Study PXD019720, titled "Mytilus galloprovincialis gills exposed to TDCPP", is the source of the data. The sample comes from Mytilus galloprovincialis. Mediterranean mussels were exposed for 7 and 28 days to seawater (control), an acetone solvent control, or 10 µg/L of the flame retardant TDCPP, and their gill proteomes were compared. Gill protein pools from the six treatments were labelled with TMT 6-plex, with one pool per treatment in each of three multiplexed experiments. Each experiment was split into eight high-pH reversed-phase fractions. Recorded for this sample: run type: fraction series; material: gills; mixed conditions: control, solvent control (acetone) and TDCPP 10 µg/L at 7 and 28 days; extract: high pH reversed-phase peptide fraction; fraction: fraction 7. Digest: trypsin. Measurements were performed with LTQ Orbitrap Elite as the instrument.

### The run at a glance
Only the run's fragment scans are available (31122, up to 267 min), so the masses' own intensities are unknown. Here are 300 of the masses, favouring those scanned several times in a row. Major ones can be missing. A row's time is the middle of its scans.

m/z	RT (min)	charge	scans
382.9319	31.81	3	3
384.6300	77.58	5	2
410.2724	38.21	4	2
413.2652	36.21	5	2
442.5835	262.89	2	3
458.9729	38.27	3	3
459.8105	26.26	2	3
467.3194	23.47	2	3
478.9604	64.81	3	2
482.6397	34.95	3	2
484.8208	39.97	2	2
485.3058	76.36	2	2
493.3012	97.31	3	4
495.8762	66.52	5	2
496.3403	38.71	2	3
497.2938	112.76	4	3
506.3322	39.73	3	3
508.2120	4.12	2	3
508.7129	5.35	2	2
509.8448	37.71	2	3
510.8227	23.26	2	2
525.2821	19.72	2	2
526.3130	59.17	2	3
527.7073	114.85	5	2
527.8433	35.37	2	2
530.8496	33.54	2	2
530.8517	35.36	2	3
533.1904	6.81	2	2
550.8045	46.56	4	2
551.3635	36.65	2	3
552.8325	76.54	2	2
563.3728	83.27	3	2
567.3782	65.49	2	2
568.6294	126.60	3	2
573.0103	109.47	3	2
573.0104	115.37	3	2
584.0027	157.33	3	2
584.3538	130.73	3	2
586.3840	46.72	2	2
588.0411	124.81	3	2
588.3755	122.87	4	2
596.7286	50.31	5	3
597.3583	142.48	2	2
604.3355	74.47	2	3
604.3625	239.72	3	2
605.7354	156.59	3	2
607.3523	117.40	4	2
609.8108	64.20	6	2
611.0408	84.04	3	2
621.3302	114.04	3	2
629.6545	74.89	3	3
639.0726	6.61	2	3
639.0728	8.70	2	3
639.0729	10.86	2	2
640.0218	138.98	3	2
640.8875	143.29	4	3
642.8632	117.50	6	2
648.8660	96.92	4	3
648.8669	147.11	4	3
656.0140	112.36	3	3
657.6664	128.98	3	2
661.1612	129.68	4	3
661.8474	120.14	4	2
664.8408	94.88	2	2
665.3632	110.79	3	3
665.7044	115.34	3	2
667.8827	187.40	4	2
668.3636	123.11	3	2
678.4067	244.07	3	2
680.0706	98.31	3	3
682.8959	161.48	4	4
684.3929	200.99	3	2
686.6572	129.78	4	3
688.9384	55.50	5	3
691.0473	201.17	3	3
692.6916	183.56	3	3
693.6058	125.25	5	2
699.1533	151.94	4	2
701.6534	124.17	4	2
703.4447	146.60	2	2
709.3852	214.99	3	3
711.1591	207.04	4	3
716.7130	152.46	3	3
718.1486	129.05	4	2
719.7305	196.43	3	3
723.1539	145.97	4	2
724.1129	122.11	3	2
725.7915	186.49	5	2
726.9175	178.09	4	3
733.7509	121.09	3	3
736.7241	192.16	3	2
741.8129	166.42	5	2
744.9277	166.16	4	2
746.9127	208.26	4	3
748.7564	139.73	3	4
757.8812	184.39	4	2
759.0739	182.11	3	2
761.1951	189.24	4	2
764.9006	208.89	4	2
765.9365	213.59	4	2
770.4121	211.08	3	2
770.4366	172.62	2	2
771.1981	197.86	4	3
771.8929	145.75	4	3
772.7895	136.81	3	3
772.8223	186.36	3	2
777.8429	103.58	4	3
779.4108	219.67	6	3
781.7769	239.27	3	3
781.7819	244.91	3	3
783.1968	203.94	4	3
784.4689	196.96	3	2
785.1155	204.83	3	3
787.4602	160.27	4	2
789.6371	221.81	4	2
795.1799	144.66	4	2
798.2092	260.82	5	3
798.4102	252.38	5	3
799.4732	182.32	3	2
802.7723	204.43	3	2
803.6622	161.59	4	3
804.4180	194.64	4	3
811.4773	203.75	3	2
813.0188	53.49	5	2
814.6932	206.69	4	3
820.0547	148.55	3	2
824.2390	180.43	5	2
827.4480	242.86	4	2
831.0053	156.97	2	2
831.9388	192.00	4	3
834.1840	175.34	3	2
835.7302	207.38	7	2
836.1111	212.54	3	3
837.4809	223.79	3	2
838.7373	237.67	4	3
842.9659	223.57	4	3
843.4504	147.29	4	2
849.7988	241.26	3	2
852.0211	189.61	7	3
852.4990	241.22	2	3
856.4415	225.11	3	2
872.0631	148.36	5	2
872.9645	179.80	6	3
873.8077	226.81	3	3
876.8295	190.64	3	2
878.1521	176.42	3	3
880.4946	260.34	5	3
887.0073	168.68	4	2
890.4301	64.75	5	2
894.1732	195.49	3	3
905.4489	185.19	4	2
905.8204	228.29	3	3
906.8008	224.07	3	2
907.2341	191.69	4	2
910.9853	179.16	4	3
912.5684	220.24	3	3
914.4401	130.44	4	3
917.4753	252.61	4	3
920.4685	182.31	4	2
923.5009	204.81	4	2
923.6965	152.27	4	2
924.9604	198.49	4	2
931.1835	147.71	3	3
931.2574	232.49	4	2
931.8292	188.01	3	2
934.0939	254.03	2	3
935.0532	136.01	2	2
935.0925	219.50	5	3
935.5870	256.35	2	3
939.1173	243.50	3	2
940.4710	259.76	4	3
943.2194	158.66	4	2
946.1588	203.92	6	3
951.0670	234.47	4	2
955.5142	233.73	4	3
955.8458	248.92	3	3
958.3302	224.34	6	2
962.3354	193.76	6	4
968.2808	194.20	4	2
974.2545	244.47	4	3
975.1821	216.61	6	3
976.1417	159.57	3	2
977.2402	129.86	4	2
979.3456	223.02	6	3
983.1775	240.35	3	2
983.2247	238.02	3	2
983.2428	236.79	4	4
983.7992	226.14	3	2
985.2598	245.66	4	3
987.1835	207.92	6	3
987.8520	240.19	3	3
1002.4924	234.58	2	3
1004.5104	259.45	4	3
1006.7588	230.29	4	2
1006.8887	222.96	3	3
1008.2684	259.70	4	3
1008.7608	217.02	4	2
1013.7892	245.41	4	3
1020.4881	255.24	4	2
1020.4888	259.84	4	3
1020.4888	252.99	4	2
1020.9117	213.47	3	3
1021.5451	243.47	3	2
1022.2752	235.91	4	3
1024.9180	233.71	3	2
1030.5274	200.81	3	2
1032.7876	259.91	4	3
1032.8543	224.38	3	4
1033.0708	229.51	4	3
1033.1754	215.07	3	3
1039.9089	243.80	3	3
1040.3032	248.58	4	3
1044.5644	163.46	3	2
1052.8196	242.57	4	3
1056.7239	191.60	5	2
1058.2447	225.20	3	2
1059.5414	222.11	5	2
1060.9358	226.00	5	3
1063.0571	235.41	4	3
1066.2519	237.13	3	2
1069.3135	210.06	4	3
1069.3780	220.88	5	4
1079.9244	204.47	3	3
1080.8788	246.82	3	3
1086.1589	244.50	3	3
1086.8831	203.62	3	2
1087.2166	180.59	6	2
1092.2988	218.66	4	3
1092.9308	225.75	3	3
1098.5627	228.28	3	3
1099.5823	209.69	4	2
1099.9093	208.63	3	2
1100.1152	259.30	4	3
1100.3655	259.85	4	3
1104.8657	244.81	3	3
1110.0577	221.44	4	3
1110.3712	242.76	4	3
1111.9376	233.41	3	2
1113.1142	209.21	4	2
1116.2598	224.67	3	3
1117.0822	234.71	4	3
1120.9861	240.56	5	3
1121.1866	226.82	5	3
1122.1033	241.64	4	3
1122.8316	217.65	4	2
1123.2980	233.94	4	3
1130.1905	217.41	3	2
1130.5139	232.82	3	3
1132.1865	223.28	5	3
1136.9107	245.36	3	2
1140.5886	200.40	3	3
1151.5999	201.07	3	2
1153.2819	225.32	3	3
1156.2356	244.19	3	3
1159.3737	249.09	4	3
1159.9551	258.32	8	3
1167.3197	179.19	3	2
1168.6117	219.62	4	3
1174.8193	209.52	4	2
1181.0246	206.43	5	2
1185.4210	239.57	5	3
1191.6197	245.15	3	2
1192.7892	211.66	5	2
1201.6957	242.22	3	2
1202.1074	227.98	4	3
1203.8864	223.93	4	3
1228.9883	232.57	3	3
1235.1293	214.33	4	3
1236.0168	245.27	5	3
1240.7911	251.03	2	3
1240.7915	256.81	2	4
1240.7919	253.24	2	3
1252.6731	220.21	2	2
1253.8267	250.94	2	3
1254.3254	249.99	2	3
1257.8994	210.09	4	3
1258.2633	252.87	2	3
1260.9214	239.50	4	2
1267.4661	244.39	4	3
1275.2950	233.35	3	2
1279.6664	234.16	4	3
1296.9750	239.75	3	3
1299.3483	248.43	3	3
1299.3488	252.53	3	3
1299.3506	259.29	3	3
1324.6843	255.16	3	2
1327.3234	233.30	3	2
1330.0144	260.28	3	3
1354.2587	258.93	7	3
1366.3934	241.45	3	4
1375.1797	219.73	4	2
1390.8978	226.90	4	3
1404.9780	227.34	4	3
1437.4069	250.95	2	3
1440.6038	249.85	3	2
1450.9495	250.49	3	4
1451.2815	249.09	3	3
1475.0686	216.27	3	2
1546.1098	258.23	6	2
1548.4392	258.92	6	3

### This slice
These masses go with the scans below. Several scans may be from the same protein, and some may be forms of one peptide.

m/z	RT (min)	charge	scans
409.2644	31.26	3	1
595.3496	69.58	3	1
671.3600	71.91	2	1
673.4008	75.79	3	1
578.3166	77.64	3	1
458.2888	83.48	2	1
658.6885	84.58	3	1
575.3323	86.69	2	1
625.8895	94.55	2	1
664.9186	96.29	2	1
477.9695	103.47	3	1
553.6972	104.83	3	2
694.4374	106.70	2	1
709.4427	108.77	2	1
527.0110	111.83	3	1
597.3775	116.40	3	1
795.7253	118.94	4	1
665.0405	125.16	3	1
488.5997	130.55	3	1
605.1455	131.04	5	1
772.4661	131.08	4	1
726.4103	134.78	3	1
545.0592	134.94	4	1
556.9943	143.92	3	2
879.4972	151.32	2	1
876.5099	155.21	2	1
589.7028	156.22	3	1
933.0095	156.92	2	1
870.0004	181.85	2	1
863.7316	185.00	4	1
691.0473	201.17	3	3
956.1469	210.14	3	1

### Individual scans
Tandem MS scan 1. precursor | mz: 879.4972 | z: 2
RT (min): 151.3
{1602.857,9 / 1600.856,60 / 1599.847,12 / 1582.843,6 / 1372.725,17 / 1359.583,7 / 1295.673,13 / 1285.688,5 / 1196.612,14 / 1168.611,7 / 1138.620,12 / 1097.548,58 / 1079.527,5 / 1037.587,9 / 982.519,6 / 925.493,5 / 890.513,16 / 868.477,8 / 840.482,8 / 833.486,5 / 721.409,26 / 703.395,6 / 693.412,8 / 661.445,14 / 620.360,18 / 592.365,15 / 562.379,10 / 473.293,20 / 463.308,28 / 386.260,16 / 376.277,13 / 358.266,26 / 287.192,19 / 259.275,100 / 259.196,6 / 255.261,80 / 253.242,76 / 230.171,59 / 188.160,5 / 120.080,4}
Match: (tmt)-GVSFTFGGDVVSK(tmt) (0.99)
From: a variant or close relative of Serine/threonine-protein phosphatase (MGAL_10B033404, A0A8B6EJ43)
Fragment ions:
230.171: intact tag
1097.548: b9
463.308: y2
721.409: b5
358.266: a2
473.293: b3
287.192: b1
620.360: b4
1372.725: y11
386.260: b2
890.513: y7
592.365: a4
661.445: y4
1196.612: b10
1295.673: b11
376.277: y1
1138.620: y9
562.379: y3
1037.587: y8
868.477: b6
693.412: a5
840.482: a6
703.395: b5-H2O
259.196: a1
982.519: b8
833.486: y6
925.493: b7
1285.688: y10
1079.527: b9-H2O
120.080: imm(F)

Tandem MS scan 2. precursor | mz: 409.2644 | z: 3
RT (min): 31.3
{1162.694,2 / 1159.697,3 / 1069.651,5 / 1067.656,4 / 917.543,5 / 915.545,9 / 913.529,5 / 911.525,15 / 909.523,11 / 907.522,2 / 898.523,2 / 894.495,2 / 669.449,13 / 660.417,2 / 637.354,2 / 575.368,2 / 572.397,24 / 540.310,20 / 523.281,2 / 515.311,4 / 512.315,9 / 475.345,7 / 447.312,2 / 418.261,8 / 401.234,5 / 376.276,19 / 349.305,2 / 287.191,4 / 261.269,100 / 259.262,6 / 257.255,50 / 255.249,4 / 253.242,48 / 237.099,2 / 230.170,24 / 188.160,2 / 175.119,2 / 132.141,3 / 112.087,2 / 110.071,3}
Match: (tmt)-GNRPPVK(tmt) (0.99)
From: Hydrocephalus-inducing protein (MGAL_10B001157, A0A8B6GDL3)
Fragment ions:
230.170: intact tag
572.397: y3
540.310: b3-NH3
376.276: y1
669.449: y4
475.345: y2
401.234: b2
287.191: b1
112.087: imm(R-NH3)

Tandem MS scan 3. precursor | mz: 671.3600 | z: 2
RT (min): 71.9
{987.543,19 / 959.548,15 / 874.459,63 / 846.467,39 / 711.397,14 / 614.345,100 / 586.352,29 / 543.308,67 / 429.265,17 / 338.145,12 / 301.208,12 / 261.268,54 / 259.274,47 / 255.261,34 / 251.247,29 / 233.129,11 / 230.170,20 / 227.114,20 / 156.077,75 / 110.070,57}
Match: (tmt)-AQNAPYLQAH (0.99)
From: Collagen, type II, alpha (MGAL_10B034337, A0A8B6FD83)
Fragment ions:
614.345: b4
156.077: y1
543.308: b3
874.459: b6
110.070: imm(H)
846.467: a6
586.352: a4
227.114: y2
230.170: intact tag
987.543: b7
429.265: b2
959.548: a7
711.397: b5
301.208: b1
338.145: y3-NH3

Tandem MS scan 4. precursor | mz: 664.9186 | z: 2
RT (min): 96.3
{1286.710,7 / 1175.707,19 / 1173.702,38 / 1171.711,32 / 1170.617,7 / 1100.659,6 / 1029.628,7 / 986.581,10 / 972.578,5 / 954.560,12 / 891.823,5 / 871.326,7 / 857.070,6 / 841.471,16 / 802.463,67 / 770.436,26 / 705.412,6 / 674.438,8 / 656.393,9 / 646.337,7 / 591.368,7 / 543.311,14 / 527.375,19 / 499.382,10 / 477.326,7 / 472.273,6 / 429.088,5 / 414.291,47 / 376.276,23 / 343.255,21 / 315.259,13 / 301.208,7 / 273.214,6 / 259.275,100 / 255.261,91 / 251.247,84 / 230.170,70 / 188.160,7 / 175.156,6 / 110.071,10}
Match: (tmt)-IAIPNNTK(tmt) (0.99)
From: WD repeat-containing protein 35 (MGAL_10B057887, A0A8B6BT49)
Fragment ions:
230.170: intact tag
802.463: y5
414.291: b2
376.276: y1
343.255: b1
527.375: b3
315.259: a1
499.382: a3
986.581: y7
591.368: y3
477.326: y2
705.412: y4
Probable co-eluting peptide: (tmt)-AGGGALNALK(tmt)/2 at m/z 665.42, with b4 472.273, b5 543.311, b6 656.393, y4 674.438, b7 770.436, b8 841.471, b9 954.560, y9 1029.628

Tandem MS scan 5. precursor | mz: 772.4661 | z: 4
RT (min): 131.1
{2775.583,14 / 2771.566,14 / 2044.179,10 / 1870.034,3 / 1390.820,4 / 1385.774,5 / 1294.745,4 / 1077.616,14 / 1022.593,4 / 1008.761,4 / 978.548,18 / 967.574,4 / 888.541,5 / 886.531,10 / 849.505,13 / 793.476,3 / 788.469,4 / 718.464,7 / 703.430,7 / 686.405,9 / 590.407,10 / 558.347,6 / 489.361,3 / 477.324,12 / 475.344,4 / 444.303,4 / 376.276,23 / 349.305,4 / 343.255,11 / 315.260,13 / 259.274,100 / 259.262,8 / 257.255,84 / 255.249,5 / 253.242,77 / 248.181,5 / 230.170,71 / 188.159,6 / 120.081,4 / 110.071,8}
Match: (tmt)-ITNQK(tmt)PEVLGNK(tmt)VEMQLTK(tmt) (0.99)
From: Tropomodulin (MGAL_10B039014, A0A8B6EPT1)
Fragment ions:
230.170: intact tag
376.276: y1
978.548: y6
1077.616: y7
849.505: y5
315.260: a1
477.324: y2
343.255: b1
2044.179: y14
590.407: y3
686.405: b4
718.464: y4
558.347: b3
1022.593: y14++
444.303: b2

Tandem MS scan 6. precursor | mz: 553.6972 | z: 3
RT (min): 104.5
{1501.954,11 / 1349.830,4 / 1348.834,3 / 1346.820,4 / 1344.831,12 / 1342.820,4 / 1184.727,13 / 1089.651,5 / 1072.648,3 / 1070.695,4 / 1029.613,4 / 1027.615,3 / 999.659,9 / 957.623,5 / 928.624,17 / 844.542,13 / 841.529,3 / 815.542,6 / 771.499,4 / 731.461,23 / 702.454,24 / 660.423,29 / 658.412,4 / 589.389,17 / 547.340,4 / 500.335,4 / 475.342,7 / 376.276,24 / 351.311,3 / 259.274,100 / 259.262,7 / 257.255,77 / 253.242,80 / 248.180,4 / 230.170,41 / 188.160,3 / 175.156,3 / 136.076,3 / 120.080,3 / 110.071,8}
Match: (tmt)-K(tmt)DLLAANVK(tmt) (0.99)
From: Malate dehydrogenase (MGAL_10B049307, Q3S892)
Fragment ions:
230.170: intact tag
660.423: y4
376.276: y1
702.454: b2
731.461: y5
928.624: b4
589.389: y3
844.542: y6
1184.727: b7
999.659: b5
475.342: y2
815.542: b3
957.623: y7
500.335: b5++
1070.695: b6
1072.648: y8

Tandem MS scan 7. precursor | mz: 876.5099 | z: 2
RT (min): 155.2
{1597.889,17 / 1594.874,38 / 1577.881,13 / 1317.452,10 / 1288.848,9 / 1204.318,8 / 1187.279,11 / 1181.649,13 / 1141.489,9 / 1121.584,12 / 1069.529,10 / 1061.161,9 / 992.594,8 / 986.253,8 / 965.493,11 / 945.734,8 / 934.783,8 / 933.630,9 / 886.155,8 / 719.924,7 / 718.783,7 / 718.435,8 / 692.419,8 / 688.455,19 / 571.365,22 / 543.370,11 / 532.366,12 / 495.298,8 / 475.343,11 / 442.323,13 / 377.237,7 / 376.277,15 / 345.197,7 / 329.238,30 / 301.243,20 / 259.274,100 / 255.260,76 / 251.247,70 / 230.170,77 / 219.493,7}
Match: (tmt)-VIEFSC(cam)VGVGVK(tmt) (0.99)
From: Hydrocephalus-inducing protein (MGAL_10B001157, A0A8B6GDL3)
Fragment ions:
230.170: intact tag
329.238: b1
571.365: b3
301.243: a1
688.455: y5
376.277: y1
1181.649: y9
442.323: b2
1121.584: b8
532.366: y3
965.493: b6
475.343: y2
543.370: a3
718.435: b4

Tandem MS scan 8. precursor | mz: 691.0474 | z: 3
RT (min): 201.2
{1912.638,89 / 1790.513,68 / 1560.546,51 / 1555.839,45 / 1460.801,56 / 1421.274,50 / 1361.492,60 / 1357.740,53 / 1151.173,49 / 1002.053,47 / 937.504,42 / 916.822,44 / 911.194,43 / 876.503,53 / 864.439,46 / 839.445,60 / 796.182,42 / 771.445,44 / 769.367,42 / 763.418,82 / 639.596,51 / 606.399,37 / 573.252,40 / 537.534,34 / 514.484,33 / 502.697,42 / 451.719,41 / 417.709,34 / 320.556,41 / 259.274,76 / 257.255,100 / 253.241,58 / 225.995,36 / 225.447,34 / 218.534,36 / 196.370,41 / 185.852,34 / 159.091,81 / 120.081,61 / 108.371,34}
Match: (tmt)-EAVYAIWGLSFDNK(tmt) (0.50); alternatively something else (0.50)
From: TIR domain-containing protein (MGAL_10B090429, A0A8B6FZ68), if the peptide is right
Fragment ions:
763.418: b5
159.091: imm(W)
120.081: imm(F)
839.445: y5
876.503: b6

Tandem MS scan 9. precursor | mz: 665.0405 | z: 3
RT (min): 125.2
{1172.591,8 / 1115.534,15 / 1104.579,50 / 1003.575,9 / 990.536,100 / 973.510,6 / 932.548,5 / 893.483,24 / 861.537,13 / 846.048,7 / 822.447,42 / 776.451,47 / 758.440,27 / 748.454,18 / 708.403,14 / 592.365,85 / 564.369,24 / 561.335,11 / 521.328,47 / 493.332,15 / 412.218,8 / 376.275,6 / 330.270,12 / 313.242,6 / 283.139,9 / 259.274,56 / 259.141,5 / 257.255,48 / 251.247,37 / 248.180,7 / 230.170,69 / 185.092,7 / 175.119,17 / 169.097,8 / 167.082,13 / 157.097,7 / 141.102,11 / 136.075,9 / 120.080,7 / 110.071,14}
Match: K(tmt)YAPSINPANFTALTR (0.95)
From: Malate dehydrogenase (MGAL_10B049307, Q3S892)
Fragment ions:
990.536: y9
592.365: b3
230.170: intact tag
1104.579: y10
521.328: b2
776.451: b5
822.447: y7
758.440: b5-H2O
564.369: a3
893.483: y8
748.454: a5
175.119: y1
493.332: a2
708.403: y6
167.082: internal PS-H2O
330.270: a1
141.102: internal AP-CO
561.335: y5
283.139: internal NPA
136.075: imm(Y)
1003.575: b7
412.218: internal PSIN
169.097: internal AP
120.080: imm(F)
185.092: internal PS
157.097: internal PS-CO
973.510: y9-NH3
259.141: y2-NH3

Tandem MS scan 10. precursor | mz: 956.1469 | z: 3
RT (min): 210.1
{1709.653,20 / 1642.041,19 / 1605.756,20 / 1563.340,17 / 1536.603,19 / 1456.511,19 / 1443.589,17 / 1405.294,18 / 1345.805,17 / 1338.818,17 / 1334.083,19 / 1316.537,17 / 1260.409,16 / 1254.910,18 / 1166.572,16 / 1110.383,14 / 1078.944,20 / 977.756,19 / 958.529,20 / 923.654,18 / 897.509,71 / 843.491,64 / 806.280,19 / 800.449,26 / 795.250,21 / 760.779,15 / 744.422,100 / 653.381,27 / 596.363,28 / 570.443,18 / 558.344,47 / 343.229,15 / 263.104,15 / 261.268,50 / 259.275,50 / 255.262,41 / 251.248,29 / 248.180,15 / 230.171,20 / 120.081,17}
Match: (tmt)-AGTVWVNC(cam)YDVFDAAAPFGGYK(tmt) (0.90)
From: aldehyde dehydrogenase (NAD(+)) (MGAL_10B044664, A0A8B6CHV9)
Fragment ions:
744.422: b5
897.509: y6
843.491: b6
558.344: b4
596.363: y3
653.381: y4
800.449: y5
230.171: intact tag
120.081: imm(F)

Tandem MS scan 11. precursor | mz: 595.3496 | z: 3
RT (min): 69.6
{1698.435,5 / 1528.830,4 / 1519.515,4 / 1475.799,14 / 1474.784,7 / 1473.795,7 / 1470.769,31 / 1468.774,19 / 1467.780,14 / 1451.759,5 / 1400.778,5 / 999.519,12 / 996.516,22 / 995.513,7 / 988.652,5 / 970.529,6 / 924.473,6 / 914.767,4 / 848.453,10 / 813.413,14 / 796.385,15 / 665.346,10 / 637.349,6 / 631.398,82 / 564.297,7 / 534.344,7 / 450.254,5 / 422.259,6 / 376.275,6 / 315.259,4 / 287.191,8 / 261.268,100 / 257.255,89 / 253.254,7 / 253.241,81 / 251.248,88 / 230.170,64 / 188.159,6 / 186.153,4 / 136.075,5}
Match: (tmt)-GYNTMK(tmt)PGTK(tmt) (0.99)
From: NAD(P)H oxidase (H2O2-forming) (MGAL_10B003361, A0A8B6EV54)
Fragment ions:
631.398: y4
230.170: intact tag
796.385: b5
665.346: b4
287.191: b1
534.344: y3
564.297: b3
376.275: y1
422.259: a2
637.349: a4
988.652: y5
136.075: imm(Y)
450.254: b2

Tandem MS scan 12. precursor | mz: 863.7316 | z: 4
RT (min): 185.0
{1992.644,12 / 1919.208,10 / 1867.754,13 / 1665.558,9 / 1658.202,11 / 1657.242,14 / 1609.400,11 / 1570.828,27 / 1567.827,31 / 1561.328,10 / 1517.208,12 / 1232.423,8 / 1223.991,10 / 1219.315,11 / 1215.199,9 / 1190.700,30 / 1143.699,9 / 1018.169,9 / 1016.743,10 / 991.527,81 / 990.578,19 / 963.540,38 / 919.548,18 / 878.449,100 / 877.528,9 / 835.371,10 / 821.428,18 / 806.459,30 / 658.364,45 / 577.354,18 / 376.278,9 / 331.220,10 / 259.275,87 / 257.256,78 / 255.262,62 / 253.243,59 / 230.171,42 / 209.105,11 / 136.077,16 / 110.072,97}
Match: (tmt)-ELGEYGLHAYTEVK(tmt)NVTVALTQK(tmt)NS (0.90)
From: aldehyde dehydrogenase (NAD(+)) (MGAL_10B044664, A0A8B6CHV9)
Fragment ions:
878.449: b6
110.072: imm(H)
991.527: b7
658.364: b4
230.171: intact tag
963.540: a7
1190.700: y9
806.459: y5
990.578: y7
919.548: y6
577.354: y3
821.428: b5
136.077: imm(Y)
209.105: internal HA
331.220: a1

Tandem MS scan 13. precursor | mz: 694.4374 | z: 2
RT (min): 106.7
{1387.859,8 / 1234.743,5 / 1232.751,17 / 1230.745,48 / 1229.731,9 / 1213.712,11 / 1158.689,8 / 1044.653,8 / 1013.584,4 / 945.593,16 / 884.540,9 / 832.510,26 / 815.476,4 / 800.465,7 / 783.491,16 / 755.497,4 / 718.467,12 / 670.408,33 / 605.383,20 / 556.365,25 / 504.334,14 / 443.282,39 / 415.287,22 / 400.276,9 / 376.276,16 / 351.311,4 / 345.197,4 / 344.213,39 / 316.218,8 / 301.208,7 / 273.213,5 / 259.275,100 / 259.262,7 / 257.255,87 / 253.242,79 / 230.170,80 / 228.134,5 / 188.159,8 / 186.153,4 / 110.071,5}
Match: (tmt)-NVINLTQK(tmt) (0.99)
From: Single-stranded DNA-binding protein (MGAL_10B085049, A0A8B6HJ84)
Fragment ions:
230.170: intact tag
443.282: b2
344.213: b1
670.408: b4
832.510: y5
556.365: b3
415.287: a2
605.383: y3
376.276: y1
945.593: y6
783.491: b5
504.334: y2
718.467: y4
884.540: b6
1387.859: precursor
316.218: a1
1044.653: y7
755.497: a5
815.476: y5-NH3

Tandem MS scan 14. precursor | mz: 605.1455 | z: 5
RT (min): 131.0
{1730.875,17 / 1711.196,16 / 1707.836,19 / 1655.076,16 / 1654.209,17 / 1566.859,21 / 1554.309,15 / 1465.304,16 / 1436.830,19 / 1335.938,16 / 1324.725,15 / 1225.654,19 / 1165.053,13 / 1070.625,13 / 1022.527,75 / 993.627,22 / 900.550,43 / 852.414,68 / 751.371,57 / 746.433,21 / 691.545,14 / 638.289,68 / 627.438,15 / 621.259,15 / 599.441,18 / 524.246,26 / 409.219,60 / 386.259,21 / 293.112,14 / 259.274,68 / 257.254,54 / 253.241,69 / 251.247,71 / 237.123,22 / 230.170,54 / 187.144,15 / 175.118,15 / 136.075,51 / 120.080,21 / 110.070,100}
Match: (tmt)-TK(tmt)PDHTYEIVK(tmt)GLTINDFSR (0.90)
From: Malate dehydrogenase (MGAL_10B049307, Q3S892)
Fragment ions:
110.070: imm(H)
1022.527: y9
638.289: y5
852.414: y7
409.219: y3
751.371: y6
230.170: intact tag
136.075: imm(Y)
900.550: b4
524.246: y4
120.080: imm(F)
621.259: y5-NH3
175.118: y1
627.438: internal IVK(tmt)G
293.112: internal YE

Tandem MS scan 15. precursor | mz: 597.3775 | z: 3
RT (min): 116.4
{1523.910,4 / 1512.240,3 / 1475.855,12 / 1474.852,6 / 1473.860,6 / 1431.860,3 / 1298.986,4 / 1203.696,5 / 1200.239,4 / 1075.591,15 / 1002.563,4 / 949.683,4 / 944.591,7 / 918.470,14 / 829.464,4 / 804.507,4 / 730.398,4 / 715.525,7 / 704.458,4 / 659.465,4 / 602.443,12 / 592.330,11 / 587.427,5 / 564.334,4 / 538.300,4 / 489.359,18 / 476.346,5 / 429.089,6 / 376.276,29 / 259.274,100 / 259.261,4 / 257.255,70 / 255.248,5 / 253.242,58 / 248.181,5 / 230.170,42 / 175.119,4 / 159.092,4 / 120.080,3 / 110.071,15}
Match: (tmt)-K(tmt)C(cam)VNDLLLK(tmt) (0.99)
From: Uncharacterized protein (MGAL_10B051169, A0A8B6CNN3)
Fragment ions:
230.170: intact tag
376.276: y1
489.359: y2
1075.591: b5
602.443: y3
715.525: y4
944.591: y6
587.427: b1
1203.696: y8
538.300: b5++

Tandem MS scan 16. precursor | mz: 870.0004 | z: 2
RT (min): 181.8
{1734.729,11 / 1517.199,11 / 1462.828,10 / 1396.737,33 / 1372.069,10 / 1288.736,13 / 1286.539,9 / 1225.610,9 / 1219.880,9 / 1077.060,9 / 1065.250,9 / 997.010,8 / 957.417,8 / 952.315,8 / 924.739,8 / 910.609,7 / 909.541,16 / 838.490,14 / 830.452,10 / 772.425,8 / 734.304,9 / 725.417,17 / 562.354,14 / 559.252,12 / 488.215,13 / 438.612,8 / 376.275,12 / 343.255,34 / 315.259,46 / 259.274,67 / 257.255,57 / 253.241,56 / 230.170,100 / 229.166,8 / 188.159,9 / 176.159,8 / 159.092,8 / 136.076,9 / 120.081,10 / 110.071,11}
Match: (tmt)-IPFNEALYWK(tmt) (0.99)
From: Biotin--protein ligase (MGAL_10B013403, A0A8B6EU44)
Fragment ions:
230.170: intact tag
315.259: a1
343.255: b1
1396.737: y9
725.417: y3
909.541: y5
838.490: y4
562.354: y2
488.215: internal PFNE
559.252: internal PFNEA
376.275: y1
830.452: b5
120.081: imm(F)
136.076: imm(Y)
159.092: imm(W)

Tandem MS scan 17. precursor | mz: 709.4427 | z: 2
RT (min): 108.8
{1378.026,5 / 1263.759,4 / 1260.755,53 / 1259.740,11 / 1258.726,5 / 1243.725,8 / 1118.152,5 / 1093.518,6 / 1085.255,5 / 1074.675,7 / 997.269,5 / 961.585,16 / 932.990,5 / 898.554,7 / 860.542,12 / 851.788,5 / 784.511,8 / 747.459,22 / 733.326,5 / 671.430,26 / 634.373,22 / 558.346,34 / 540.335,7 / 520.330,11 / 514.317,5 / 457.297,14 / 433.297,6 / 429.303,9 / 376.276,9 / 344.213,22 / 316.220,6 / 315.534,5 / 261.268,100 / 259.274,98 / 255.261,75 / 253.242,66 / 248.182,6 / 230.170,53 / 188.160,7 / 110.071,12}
Match: (tmt)-NLTIINSGK(tmt) (0.99)
From: Hydrocephalus-inducing protein (MGAL_10B001157, A0A8B6GDL3)
Fragment ions:
230.170: intact tag
558.346: b3
671.430: b4
634.373: y4
747.459: y5
344.213: b1
961.585: y7
457.297: b2
860.542: y6
520.330: y3
429.303: a2
376.276: y1
784.511: b5
540.335: b3-H2O
1074.675: y8
898.554: b6
316.220: a1
433.297: y2

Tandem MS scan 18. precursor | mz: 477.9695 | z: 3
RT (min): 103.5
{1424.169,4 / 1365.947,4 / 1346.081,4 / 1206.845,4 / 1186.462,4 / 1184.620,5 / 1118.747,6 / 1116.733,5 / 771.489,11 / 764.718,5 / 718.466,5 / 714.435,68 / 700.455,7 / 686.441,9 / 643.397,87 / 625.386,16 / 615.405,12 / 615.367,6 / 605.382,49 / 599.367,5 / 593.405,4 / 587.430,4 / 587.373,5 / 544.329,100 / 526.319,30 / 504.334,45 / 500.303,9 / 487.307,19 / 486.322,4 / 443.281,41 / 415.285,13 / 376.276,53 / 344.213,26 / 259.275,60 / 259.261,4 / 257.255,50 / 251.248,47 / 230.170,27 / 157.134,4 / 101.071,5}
Match: (tmt)-NVTVALTQK(tmt) (0.99)
From: aldehyde dehydrogenase (NAD(+)) (MGAL_10B044664, A0A8B6CHV9)
Fragment ions:
544.329: b3
643.397: b4
714.435: b5
376.276: y1
605.382: y3
504.334: y2
443.281: b2
526.319: b3-H2O
230.170: intact tag
344.213: b1
487.307: y2-NH3
625.386: b4-H2O
415.285: a2
615.405: a4
771.489: y5-H2O
686.441: a5
700.455: y4-H2O
587.373: y3-H2O
718.466: y4
101.071: imm(Q)
486.322: y2-H2O

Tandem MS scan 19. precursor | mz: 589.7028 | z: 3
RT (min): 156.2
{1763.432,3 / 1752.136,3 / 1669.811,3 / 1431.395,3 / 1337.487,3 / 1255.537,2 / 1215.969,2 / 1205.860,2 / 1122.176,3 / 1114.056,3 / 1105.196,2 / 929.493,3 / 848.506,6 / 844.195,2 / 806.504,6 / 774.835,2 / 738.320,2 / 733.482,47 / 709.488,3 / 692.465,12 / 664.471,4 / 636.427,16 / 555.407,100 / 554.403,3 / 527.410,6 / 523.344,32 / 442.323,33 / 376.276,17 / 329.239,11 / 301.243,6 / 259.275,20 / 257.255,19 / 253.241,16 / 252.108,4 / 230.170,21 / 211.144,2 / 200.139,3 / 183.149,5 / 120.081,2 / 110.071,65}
Match: (tmt)-VLLHNIDPLFK(tmt) (0.99)
From: Arylsulfatase B (MGAL_10B003048, A0A8B6HDV2)
Fragment ions:
555.407: b3
110.071: imm(H)
733.482: y4
442.323: b2
523.344: y2
230.170: intact tag
376.276: y1
636.427: y3
692.465: b4
329.239: b1
527.410: a3
848.506: y5
301.243: a1
806.504: b5
183.149: internal PL-CO
664.471: a4
252.108: internal HN
211.144: internal PL
120.081: imm(F)

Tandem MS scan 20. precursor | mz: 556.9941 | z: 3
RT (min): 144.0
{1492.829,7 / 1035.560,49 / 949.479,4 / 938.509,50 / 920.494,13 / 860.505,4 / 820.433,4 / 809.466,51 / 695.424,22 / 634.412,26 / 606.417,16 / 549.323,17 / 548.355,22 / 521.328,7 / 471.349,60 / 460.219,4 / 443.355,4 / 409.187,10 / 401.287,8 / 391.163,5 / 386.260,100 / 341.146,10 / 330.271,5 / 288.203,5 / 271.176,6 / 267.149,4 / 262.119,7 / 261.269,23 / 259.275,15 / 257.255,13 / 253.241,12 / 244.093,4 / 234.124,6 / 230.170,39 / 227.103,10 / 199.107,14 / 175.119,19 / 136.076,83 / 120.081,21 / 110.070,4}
Match: IK(tmt)YPENFFLLR (0.99)
From: Serine/threonine-protein phosphatase (MGAL_10B033404, A0A8B6EJ43)
Fragment ions:
136.076: imm(Y)
471.349: b2
809.466: y6
938.509: y7
1035.560: y8
230.170: intact tag
634.412: b3
695.424: y5
548.355: y4
120.081: imm(F)
175.119: y1
606.417: a3
199.107: internal PE-CO
920.494: y7-H2O
409.187: internal NFF
341.146: internal PEN
227.103: internal PE
401.287: y3
262.119: internal NF
521.328: internal K(tmt)Y
271.176: y2-NH3
234.124: internal NF-CO
288.203: y2
391.163: internal ENF
244.093: internal EN
443.355: a2
860.505: b5

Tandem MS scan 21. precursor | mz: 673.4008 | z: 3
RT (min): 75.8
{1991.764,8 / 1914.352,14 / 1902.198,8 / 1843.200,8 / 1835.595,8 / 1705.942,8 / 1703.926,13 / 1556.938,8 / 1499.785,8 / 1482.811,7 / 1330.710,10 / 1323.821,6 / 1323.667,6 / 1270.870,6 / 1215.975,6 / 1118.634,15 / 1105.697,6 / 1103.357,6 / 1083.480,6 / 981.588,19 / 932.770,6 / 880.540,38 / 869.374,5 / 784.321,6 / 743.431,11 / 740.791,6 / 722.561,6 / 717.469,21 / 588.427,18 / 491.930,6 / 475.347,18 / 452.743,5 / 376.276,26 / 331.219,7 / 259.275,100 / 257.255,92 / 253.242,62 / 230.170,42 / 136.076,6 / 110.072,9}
Match: (tmt)-TK(tmt)PDHTYEIVK(tmt) (0.99)
From: Malate dehydrogenase (MGAL_10B049307, Q3S892)
Fragment ions:
230.170: intact tag
880.540: y5
376.276: y1
717.469: y4
981.588: y6
475.347: y2
588.427: y3
1118.634: y7
1330.710: y9
110.072: imm(H)
331.219: b1
136.076: imm(Y)

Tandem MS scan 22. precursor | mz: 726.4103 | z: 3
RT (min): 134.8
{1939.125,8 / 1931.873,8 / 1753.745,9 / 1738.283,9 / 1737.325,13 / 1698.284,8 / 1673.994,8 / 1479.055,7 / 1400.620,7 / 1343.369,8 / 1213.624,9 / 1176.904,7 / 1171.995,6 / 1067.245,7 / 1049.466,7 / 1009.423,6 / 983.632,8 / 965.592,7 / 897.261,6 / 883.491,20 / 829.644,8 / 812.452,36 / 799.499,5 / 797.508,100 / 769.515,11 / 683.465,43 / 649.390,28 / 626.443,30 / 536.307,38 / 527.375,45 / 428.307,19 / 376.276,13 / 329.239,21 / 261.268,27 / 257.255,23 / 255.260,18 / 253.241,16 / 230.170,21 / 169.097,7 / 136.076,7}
Match: (tmt)-VVVVGNPANTNAYIC(cam)K(tmt) (0.99)
From: Malate dehydrogenase (MGAL_10B049307, Q3S892)
Fragment ions:
797.508: b6
527.375: b3
683.465: b5
536.307: y2
812.452: y4
626.443: b4
649.390: y3
329.239: b1
230.170: intact tag
883.491: y5
428.307: b2
376.276: y1
769.515: a6
965.592: b8
136.076: imm(Y)
169.097: internal PA

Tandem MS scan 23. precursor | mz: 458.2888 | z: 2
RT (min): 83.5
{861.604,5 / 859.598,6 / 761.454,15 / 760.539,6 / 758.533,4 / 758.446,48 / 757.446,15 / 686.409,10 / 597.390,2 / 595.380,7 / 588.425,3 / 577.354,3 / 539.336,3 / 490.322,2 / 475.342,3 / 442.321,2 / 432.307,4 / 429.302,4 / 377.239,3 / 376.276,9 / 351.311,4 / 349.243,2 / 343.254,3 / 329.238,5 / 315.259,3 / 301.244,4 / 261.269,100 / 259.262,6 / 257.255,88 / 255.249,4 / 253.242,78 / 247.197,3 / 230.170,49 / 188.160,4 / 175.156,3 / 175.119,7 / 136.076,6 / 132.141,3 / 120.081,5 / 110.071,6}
Match: unassigned

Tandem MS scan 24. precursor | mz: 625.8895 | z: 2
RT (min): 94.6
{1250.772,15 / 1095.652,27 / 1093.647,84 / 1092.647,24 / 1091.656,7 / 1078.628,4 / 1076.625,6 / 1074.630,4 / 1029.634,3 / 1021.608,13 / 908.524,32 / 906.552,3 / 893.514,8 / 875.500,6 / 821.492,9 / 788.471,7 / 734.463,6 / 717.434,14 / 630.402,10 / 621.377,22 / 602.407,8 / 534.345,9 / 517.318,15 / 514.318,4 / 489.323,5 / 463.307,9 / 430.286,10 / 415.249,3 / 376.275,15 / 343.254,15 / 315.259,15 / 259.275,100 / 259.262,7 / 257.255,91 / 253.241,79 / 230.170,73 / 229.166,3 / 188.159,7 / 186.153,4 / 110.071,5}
Match: (tmt)-LSSLSASK(tmt) (0.99)
From: Mitochondria-eating protein C-terminal domain-containing protein (MGAL_10B052415, A0A8B6DQT5)
Fragment ions:
230.170: intact tag
908.524: y7
621.377: y4
343.254: b1
376.275: y1
315.259: a1
517.318: b3
1250.772: precursor
717.434: b5
430.286: b2
630.402: b4
821.492: y6
534.345: y3
463.307: y2
602.407: a4
788.471: b6
875.500: b7
734.463: y5
489.323: a3

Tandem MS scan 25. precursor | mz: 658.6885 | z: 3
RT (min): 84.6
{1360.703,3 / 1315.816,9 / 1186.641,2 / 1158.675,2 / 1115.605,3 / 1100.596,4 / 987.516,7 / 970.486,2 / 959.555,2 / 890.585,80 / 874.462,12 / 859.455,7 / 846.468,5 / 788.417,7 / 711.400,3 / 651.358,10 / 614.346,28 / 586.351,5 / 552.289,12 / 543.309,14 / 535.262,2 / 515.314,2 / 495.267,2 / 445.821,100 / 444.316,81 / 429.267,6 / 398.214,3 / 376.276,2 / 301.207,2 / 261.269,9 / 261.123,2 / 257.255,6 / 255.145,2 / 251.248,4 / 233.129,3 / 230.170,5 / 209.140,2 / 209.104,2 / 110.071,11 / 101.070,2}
Against scan 3, this peptide measures about 632.34 Da heavier. Recurring here: that scan's b1, b2, b3, b4, b5 and b6. Shifted by that mass: that scan's y1 to 788.417 (y8 here), y2 to 859.455 (y9 here).
Match: (tmt)-AQNAPYLQAHVGPS(-h2o)GPR (0.85); alternatively something else (0.15)
From: Collagen, type II, alpha (MGAL_10B034337, A0A8B6FD83)
Fragment ions:
614.346: b4
543.309: b3
874.462: b6
552.289: y6
110.071: imm(H)
651.358: y7
859.455: y9
987.516: y10
788.417: y8
429.267: b2
230.170: intact tag
586.351: a4
846.468: a6
1100.596: y11
398.214: y4
711.400: b5
1360.703: y13
1115.605: b8
970.486: y10-NH3
535.262: y6-NH3
1186.641: b9
255.145: y2-NH3
515.314: a3
301.207: b1
495.267: y5
101.070: imm(Q)

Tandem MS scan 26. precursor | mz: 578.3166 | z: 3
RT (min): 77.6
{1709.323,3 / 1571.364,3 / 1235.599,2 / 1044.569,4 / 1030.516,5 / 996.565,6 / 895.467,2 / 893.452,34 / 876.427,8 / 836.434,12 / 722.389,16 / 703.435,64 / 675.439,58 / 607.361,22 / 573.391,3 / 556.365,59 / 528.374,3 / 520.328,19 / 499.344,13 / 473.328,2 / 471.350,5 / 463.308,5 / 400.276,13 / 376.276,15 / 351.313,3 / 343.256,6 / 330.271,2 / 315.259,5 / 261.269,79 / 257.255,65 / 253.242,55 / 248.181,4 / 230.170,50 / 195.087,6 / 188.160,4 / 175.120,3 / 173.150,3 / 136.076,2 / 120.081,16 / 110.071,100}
Match: (tmt)-IGVGFHGNDSGSK(tmt) (0.99)
From: Hydrocephalus-inducing protein (MGAL_10B001157, A0A8B6GDL3)
Fragment ions:
110.071: imm(H)
703.435: b5
556.365: b4
675.439: a5
230.170: intact tag
893.452: y7
607.361: y4
520.328: y3
722.389: y5
120.081: imm(F)
376.276: y1
499.344: b3
400.276: b2
836.434: y6
876.427: y7-NH3
195.087: internal HG
343.256: b1
463.308: y2
315.259: a1
471.350: a3
1030.516: y8
528.374: a4

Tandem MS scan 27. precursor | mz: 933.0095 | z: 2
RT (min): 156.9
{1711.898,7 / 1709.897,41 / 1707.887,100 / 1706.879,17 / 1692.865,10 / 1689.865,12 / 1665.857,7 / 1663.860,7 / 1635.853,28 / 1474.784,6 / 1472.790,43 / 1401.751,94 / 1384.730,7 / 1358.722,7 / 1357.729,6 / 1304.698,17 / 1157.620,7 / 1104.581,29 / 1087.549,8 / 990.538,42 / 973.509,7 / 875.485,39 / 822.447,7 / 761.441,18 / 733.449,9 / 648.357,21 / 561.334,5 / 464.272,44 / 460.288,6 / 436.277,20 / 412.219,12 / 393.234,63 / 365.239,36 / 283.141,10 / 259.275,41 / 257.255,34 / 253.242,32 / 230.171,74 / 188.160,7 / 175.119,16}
Compared with scan 9, this peptide measures about 128.10 Da lighter. Shared peaks include scan 9's y1, y7, y9 and y10. Moved by the same mass: scan 9's b2 to 393.234 (b1 here), b3 to 464.272 (b2 here), b5 to 648.357 (b4 here), b7 to 875.485 (b6 here).
Match: (tmt)-YAPSINPANFTALTR (0.99)
From: Malate dehydrogenase (MGAL_10B049307, Q3S892)
Fragment ions:
1401.751: y13
230.171: intact tag
393.234: b1
464.272: b2
1472.790: y14
990.538: y9
875.485: b6
365.239: a1
1104.581: y10
648.357: b4
436.277: a2
761.441: b5
1304.698: b10
175.119: y1
412.219: internal PSIN
283.141: internal NPA
733.449: a5
1087.549: y10-NH3
1384.730: y13-NH3
822.447: y7
973.509: y9-NH3
1157.620: b9
460.288: y4

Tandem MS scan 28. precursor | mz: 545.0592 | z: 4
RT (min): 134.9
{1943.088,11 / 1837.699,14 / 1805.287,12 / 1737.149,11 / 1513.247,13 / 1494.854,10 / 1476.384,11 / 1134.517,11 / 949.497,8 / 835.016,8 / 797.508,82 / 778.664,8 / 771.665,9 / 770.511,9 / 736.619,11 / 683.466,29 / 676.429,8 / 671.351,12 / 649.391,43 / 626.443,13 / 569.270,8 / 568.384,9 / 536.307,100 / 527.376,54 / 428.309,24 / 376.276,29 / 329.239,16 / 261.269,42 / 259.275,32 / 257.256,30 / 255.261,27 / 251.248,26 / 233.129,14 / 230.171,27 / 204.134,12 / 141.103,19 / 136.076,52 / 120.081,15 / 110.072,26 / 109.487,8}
The same neutral mass as scan 22, in a different charge state and at about the same time. Shared peaks include that scan's b2, b3, b4, b5, b6, y1, y2 and y3.
Match: (tmt)-VVVVGNPANTNAYIC(cam)K(tmt) (0.99)
From: Malate dehydrogenase (MGAL_10B049307, Q3S892)
Fragment ions:
536.307: y2
797.508: b6
527.376: b3
136.076: imm(Y)
649.391: y3
683.466: b5
376.276: y1
230.171: intact tag
428.309: b2
329.239: b1
626.443: b4
569.270: internal PANTNA

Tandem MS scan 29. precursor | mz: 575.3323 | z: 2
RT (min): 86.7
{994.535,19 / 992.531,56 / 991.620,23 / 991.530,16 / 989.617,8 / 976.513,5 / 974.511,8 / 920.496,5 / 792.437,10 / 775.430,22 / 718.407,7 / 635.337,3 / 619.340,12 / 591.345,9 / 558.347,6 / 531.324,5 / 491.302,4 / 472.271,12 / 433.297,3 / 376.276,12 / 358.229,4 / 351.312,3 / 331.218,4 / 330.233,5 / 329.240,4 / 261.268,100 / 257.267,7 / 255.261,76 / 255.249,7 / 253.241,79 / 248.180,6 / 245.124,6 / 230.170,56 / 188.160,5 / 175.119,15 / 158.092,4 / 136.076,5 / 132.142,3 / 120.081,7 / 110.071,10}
Match: (tmt)-QNFVGLSR (0.99)
From: Malate dehydrogenase, cytoplasmic (MGAL_10B021662, A0A8B6C578)
Fragment ions:
230.170: intact tag
775.430: b5
175.119: y1
472.271: b2
619.340: b3
792.437: y7
591.345: a3
718.407: b4
120.081: imm(F)
245.124: y2-NH3
531.324: y5
330.233: a1
158.092: y1-NH3
358.229: b1

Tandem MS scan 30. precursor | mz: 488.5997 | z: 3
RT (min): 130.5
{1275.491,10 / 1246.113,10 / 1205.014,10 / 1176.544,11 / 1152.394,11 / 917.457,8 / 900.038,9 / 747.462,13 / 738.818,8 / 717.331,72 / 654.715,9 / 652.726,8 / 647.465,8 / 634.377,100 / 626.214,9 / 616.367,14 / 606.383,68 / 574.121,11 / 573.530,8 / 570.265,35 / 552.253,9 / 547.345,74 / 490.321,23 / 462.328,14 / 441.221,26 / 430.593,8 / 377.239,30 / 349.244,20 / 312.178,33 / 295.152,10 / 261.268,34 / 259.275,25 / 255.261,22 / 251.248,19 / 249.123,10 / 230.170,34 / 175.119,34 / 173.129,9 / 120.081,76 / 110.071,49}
Match: (tmt)-FIGSIFEEHR (0.99)
From: Hydrocephalus-inducing protein (MGAL_10B001157, A0A8B6GDL3)
Fragment ions:
634.377: b4
120.081: imm(F)
547.345: b3
717.331: y5
606.383: a4
110.071: imm(H)
570.265: y4
230.170: intact tag
175.119: y1
312.178: y2
377.239: b1
441.221: y3
490.321: b2
349.244: a1
616.367: b4-H2O
462.328: a2
747.462: b5
295.152: y2-NH3
552.253: y4-H2O
917.457: y7

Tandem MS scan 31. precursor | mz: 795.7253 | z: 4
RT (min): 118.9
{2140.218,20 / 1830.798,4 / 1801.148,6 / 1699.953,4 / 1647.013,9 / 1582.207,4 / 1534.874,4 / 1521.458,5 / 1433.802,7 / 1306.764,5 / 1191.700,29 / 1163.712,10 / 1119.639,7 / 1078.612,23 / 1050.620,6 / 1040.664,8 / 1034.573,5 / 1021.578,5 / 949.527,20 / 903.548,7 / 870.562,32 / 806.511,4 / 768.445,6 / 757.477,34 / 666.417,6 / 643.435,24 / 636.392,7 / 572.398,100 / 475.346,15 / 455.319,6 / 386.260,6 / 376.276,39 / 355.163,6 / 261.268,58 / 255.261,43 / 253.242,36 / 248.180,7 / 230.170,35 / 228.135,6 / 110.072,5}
Match: (tmt)-K(tmt)TESSSIPK(tmt)PNPADAVLNAPVK(tmt) (0.90)
From: Suppressor of G2 allele of SKP1 (MGAL_10B030824, A0A8B6CGZ7)
Fragment ions:
572.398: y3
376.276: y1
230.170: intact tag
757.477: y5
870.562: y6
1191.700: b7
643.435: y4
1078.612: b6
2140.218: b14
475.346: y2
1163.712: a7
1040.664: y8
455.319: internal PK(tmt)
1050.620: a6
355.163: internal PADA
666.417: internal PK(tmt)PN
228.135: internal LN
1306.764: y11-NH3
1534.874: y13

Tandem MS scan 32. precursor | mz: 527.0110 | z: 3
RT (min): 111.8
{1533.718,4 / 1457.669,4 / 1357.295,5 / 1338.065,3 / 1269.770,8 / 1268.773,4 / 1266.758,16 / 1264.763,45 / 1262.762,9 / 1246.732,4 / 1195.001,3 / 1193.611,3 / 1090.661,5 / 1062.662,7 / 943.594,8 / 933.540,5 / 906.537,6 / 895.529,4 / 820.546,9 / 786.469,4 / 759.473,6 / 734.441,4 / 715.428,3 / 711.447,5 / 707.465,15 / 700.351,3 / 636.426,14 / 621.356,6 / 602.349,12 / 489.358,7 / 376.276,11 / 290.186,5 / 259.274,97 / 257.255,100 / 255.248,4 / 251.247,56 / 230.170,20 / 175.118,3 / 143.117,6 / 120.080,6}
Match: (tmt)-GK(tmt)DIAFLK(tmt) (0.99)
From: TIR domain-containing protein (MGAL_10B090429, A0A8B6FZ68)
Fragment ions:
230.170: intact tag
707.465: y4
636.426: y3
376.276: y1
820.546: y5
943.594: b5
489.358: y2
1062.662: a6
759.473: b3
120.080: imm(F)
1090.661: b6

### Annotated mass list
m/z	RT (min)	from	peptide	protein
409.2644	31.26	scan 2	(tmt)-GNRPPVK(tmt)	Hydrocephalus-inducing protein (A0A8B6GDL3)
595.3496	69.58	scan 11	(tmt)-GYNTMK(tmt)PGTK(tmt)	NAD(P)H oxidase (H2O2-forming) (A0A8B6EV54)
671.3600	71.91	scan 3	(tmt)-AQNAPYLQAH	Collagen, type II, alpha (A0A8B6FD83)
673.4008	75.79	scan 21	(tmt)-TK(tmt)PDHTYEIVK(tmt)	Malate dehydrogenase (Q3S892)
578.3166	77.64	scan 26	(tmt)-IGVGFHGNDSGSK(tmt)	Hydrocephalus-inducing protein (A0A8B6GDL3)
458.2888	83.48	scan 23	unknown	-
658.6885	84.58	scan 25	(tmt)-AQNAPYLQAHVGPS(-h2o)GPR	Collagen, type II, alpha (A0A8B6FD83)
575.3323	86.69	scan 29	(tmt)-QNFVGLSR	Malate dehydrogenase, cytoplasmic (A0A8B6C578)
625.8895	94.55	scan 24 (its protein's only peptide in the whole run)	(tmt)-LSSLSASK(tmt)	Mitochondria-eating protein C-terminal domain-containing protein (A0A8B6DQT5) (rests on one peptide)
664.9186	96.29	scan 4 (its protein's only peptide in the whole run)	(tmt)-IAIPNNTK(tmt)	WD repeat-containing protein 35 (A0A8B6BT49) (rests on one peptide)
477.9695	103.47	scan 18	(tmt)-NVTVALTQK(tmt)	aldehyde dehydrogenase (NAD(+)) (A0A8B6CHV9)
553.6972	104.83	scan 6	(tmt)-K(tmt)DLLAANVK(tmt)	Malate dehydrogenase (Q3S892)
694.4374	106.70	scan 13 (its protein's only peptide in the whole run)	(tmt)-NVINLTQK(tmt)	Single-stranded DNA-binding protein (A0A8B6HJ84) (rests on one peptide)
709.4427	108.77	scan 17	(tmt)-NLTIINSGK(tmt)	Hydrocephalus-inducing protein (A0A8B6GDL3)
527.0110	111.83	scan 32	(tmt)-GK(tmt)DIAFLK(tmt)	TIR domain-containing protein (A0A8B6FZ68)
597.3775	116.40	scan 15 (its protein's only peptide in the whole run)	(tmt)-K(tmt)C(cam)VNDLLLK(tmt)	Uncharacterized protein (A0A8B6CNN3) (rests on one peptide)
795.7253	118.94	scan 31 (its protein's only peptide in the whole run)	(tmt)-K(tmt)TESSSIPK(tmt)PNPADAVLNAPVK(tmt)	Suppressor of G2 allele of SKP1 (A0A8B6CGZ7) (rests on one peptide)
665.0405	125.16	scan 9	K(tmt)YAPSINPANFTALTR	Malate dehydrogenase (Q3S892)
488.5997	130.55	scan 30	(tmt)-FIGSIFEEHR	Hydrocephalus-inducing protein (A0A8B6GDL3)
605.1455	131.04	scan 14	(tmt)-TK(tmt)PDHTYEIVK(tmt)GLTINDFSR	Malate dehydrogenase (Q3S892)
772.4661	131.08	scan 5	(tmt)-ITNQK(tmt)PEVLGNK(tmt)VEMQLTK(tmt)	Tropomodulin (A0A8B6EPT1)
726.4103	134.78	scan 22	(tmt)-VVVVGNPANTNAYIC(cam)K(tmt)	Malate dehydrogenase (Q3S892)
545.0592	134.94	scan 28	(tmt)-VVVVGNPANTNAYIC(cam)K(tmt)	Malate dehydrogenase (Q3S892)
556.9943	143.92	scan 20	IK(tmt)YPENFFLLR	Serine/threonine-protein phosphatase (A0A8B6EJ43)
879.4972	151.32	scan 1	(tmt)-GVSFTFGGDVVSK(tmt)	a variant or close relative of Serine/threonine-protein phosphatase (A0A8B6EJ43)
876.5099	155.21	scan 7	(tmt)-VIEFSC(cam)VGVGVK(tmt)	Hydrocephalus-inducing protein (A0A8B6GDL3)
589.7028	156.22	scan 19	(tmt)-VLLHNIDPLFK(tmt)	Arylsulfatase B (A0A8B6HDV2)
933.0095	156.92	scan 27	(tmt)-YAPSINPANFTALTR	Malate dehydrogenase (Q3S892)
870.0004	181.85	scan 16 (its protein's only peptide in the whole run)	(tmt)-IPFNEALYWK(tmt)	Biotin--protein ligase (A0A8B6EU44) (rests on one peptide)
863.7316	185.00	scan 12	(tmt)-ELGEYGLHAYTEVK(tmt)NVTVALTQK(tmt)NS	aldehyde dehydrogenase (NAD(+)) (A0A8B6CHV9)
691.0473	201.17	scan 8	(tmt)-EAVYAIWGLSFDNK(tmt) (uncertain)	TIR domain-containing protein (A0A8B6FZ68), if the peptide is right
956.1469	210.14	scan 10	(tmt)-AGTVWVNC(cam)YDVFDAAAPFGGYK(tmt)	aldehyde dehydrogenase (NAD(+)) (A0A8B6CHV9)

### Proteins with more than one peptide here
- Scans 1 and 20: 2 peptides of Serine/threonine-protein phosphatase (MGAL_10B033404, A0A8B6EJ43) or of its close relatives.
- Scans 2, 7, 17, 26 and 30: 5 peptides of Hydrocephalus-inducing protein (MGAL_10B001157, A0A8B6GDL3). These scans cover residues 379-385, 523-532, 1164-1175, 1409-1417 and 2261-2273 of its 2305 residues.
- Scans 3 and 25: 2 peptides of Collagen, type II, alpha (MGAL_10B034337, A0A8B6FD83). These scans cover residues 163-179 of its 1436 residues.
- Scans 6, 9, 14, 21, 22, 27 and 28: 6 peptides of Malate dehydrogenase (MGAL_10B049307, Q3S892). These scans cover residues 99-107, 126-157 and 291-310 of its 333 residues.
- Scans 10, 12 and 18: 3 peptides of aldehyde dehydrogenase (NAD(+)) (MGAL_10B044664, A0A8B6CHV9). These scans cover residues 306-327 and 334-358 of its 358 residues.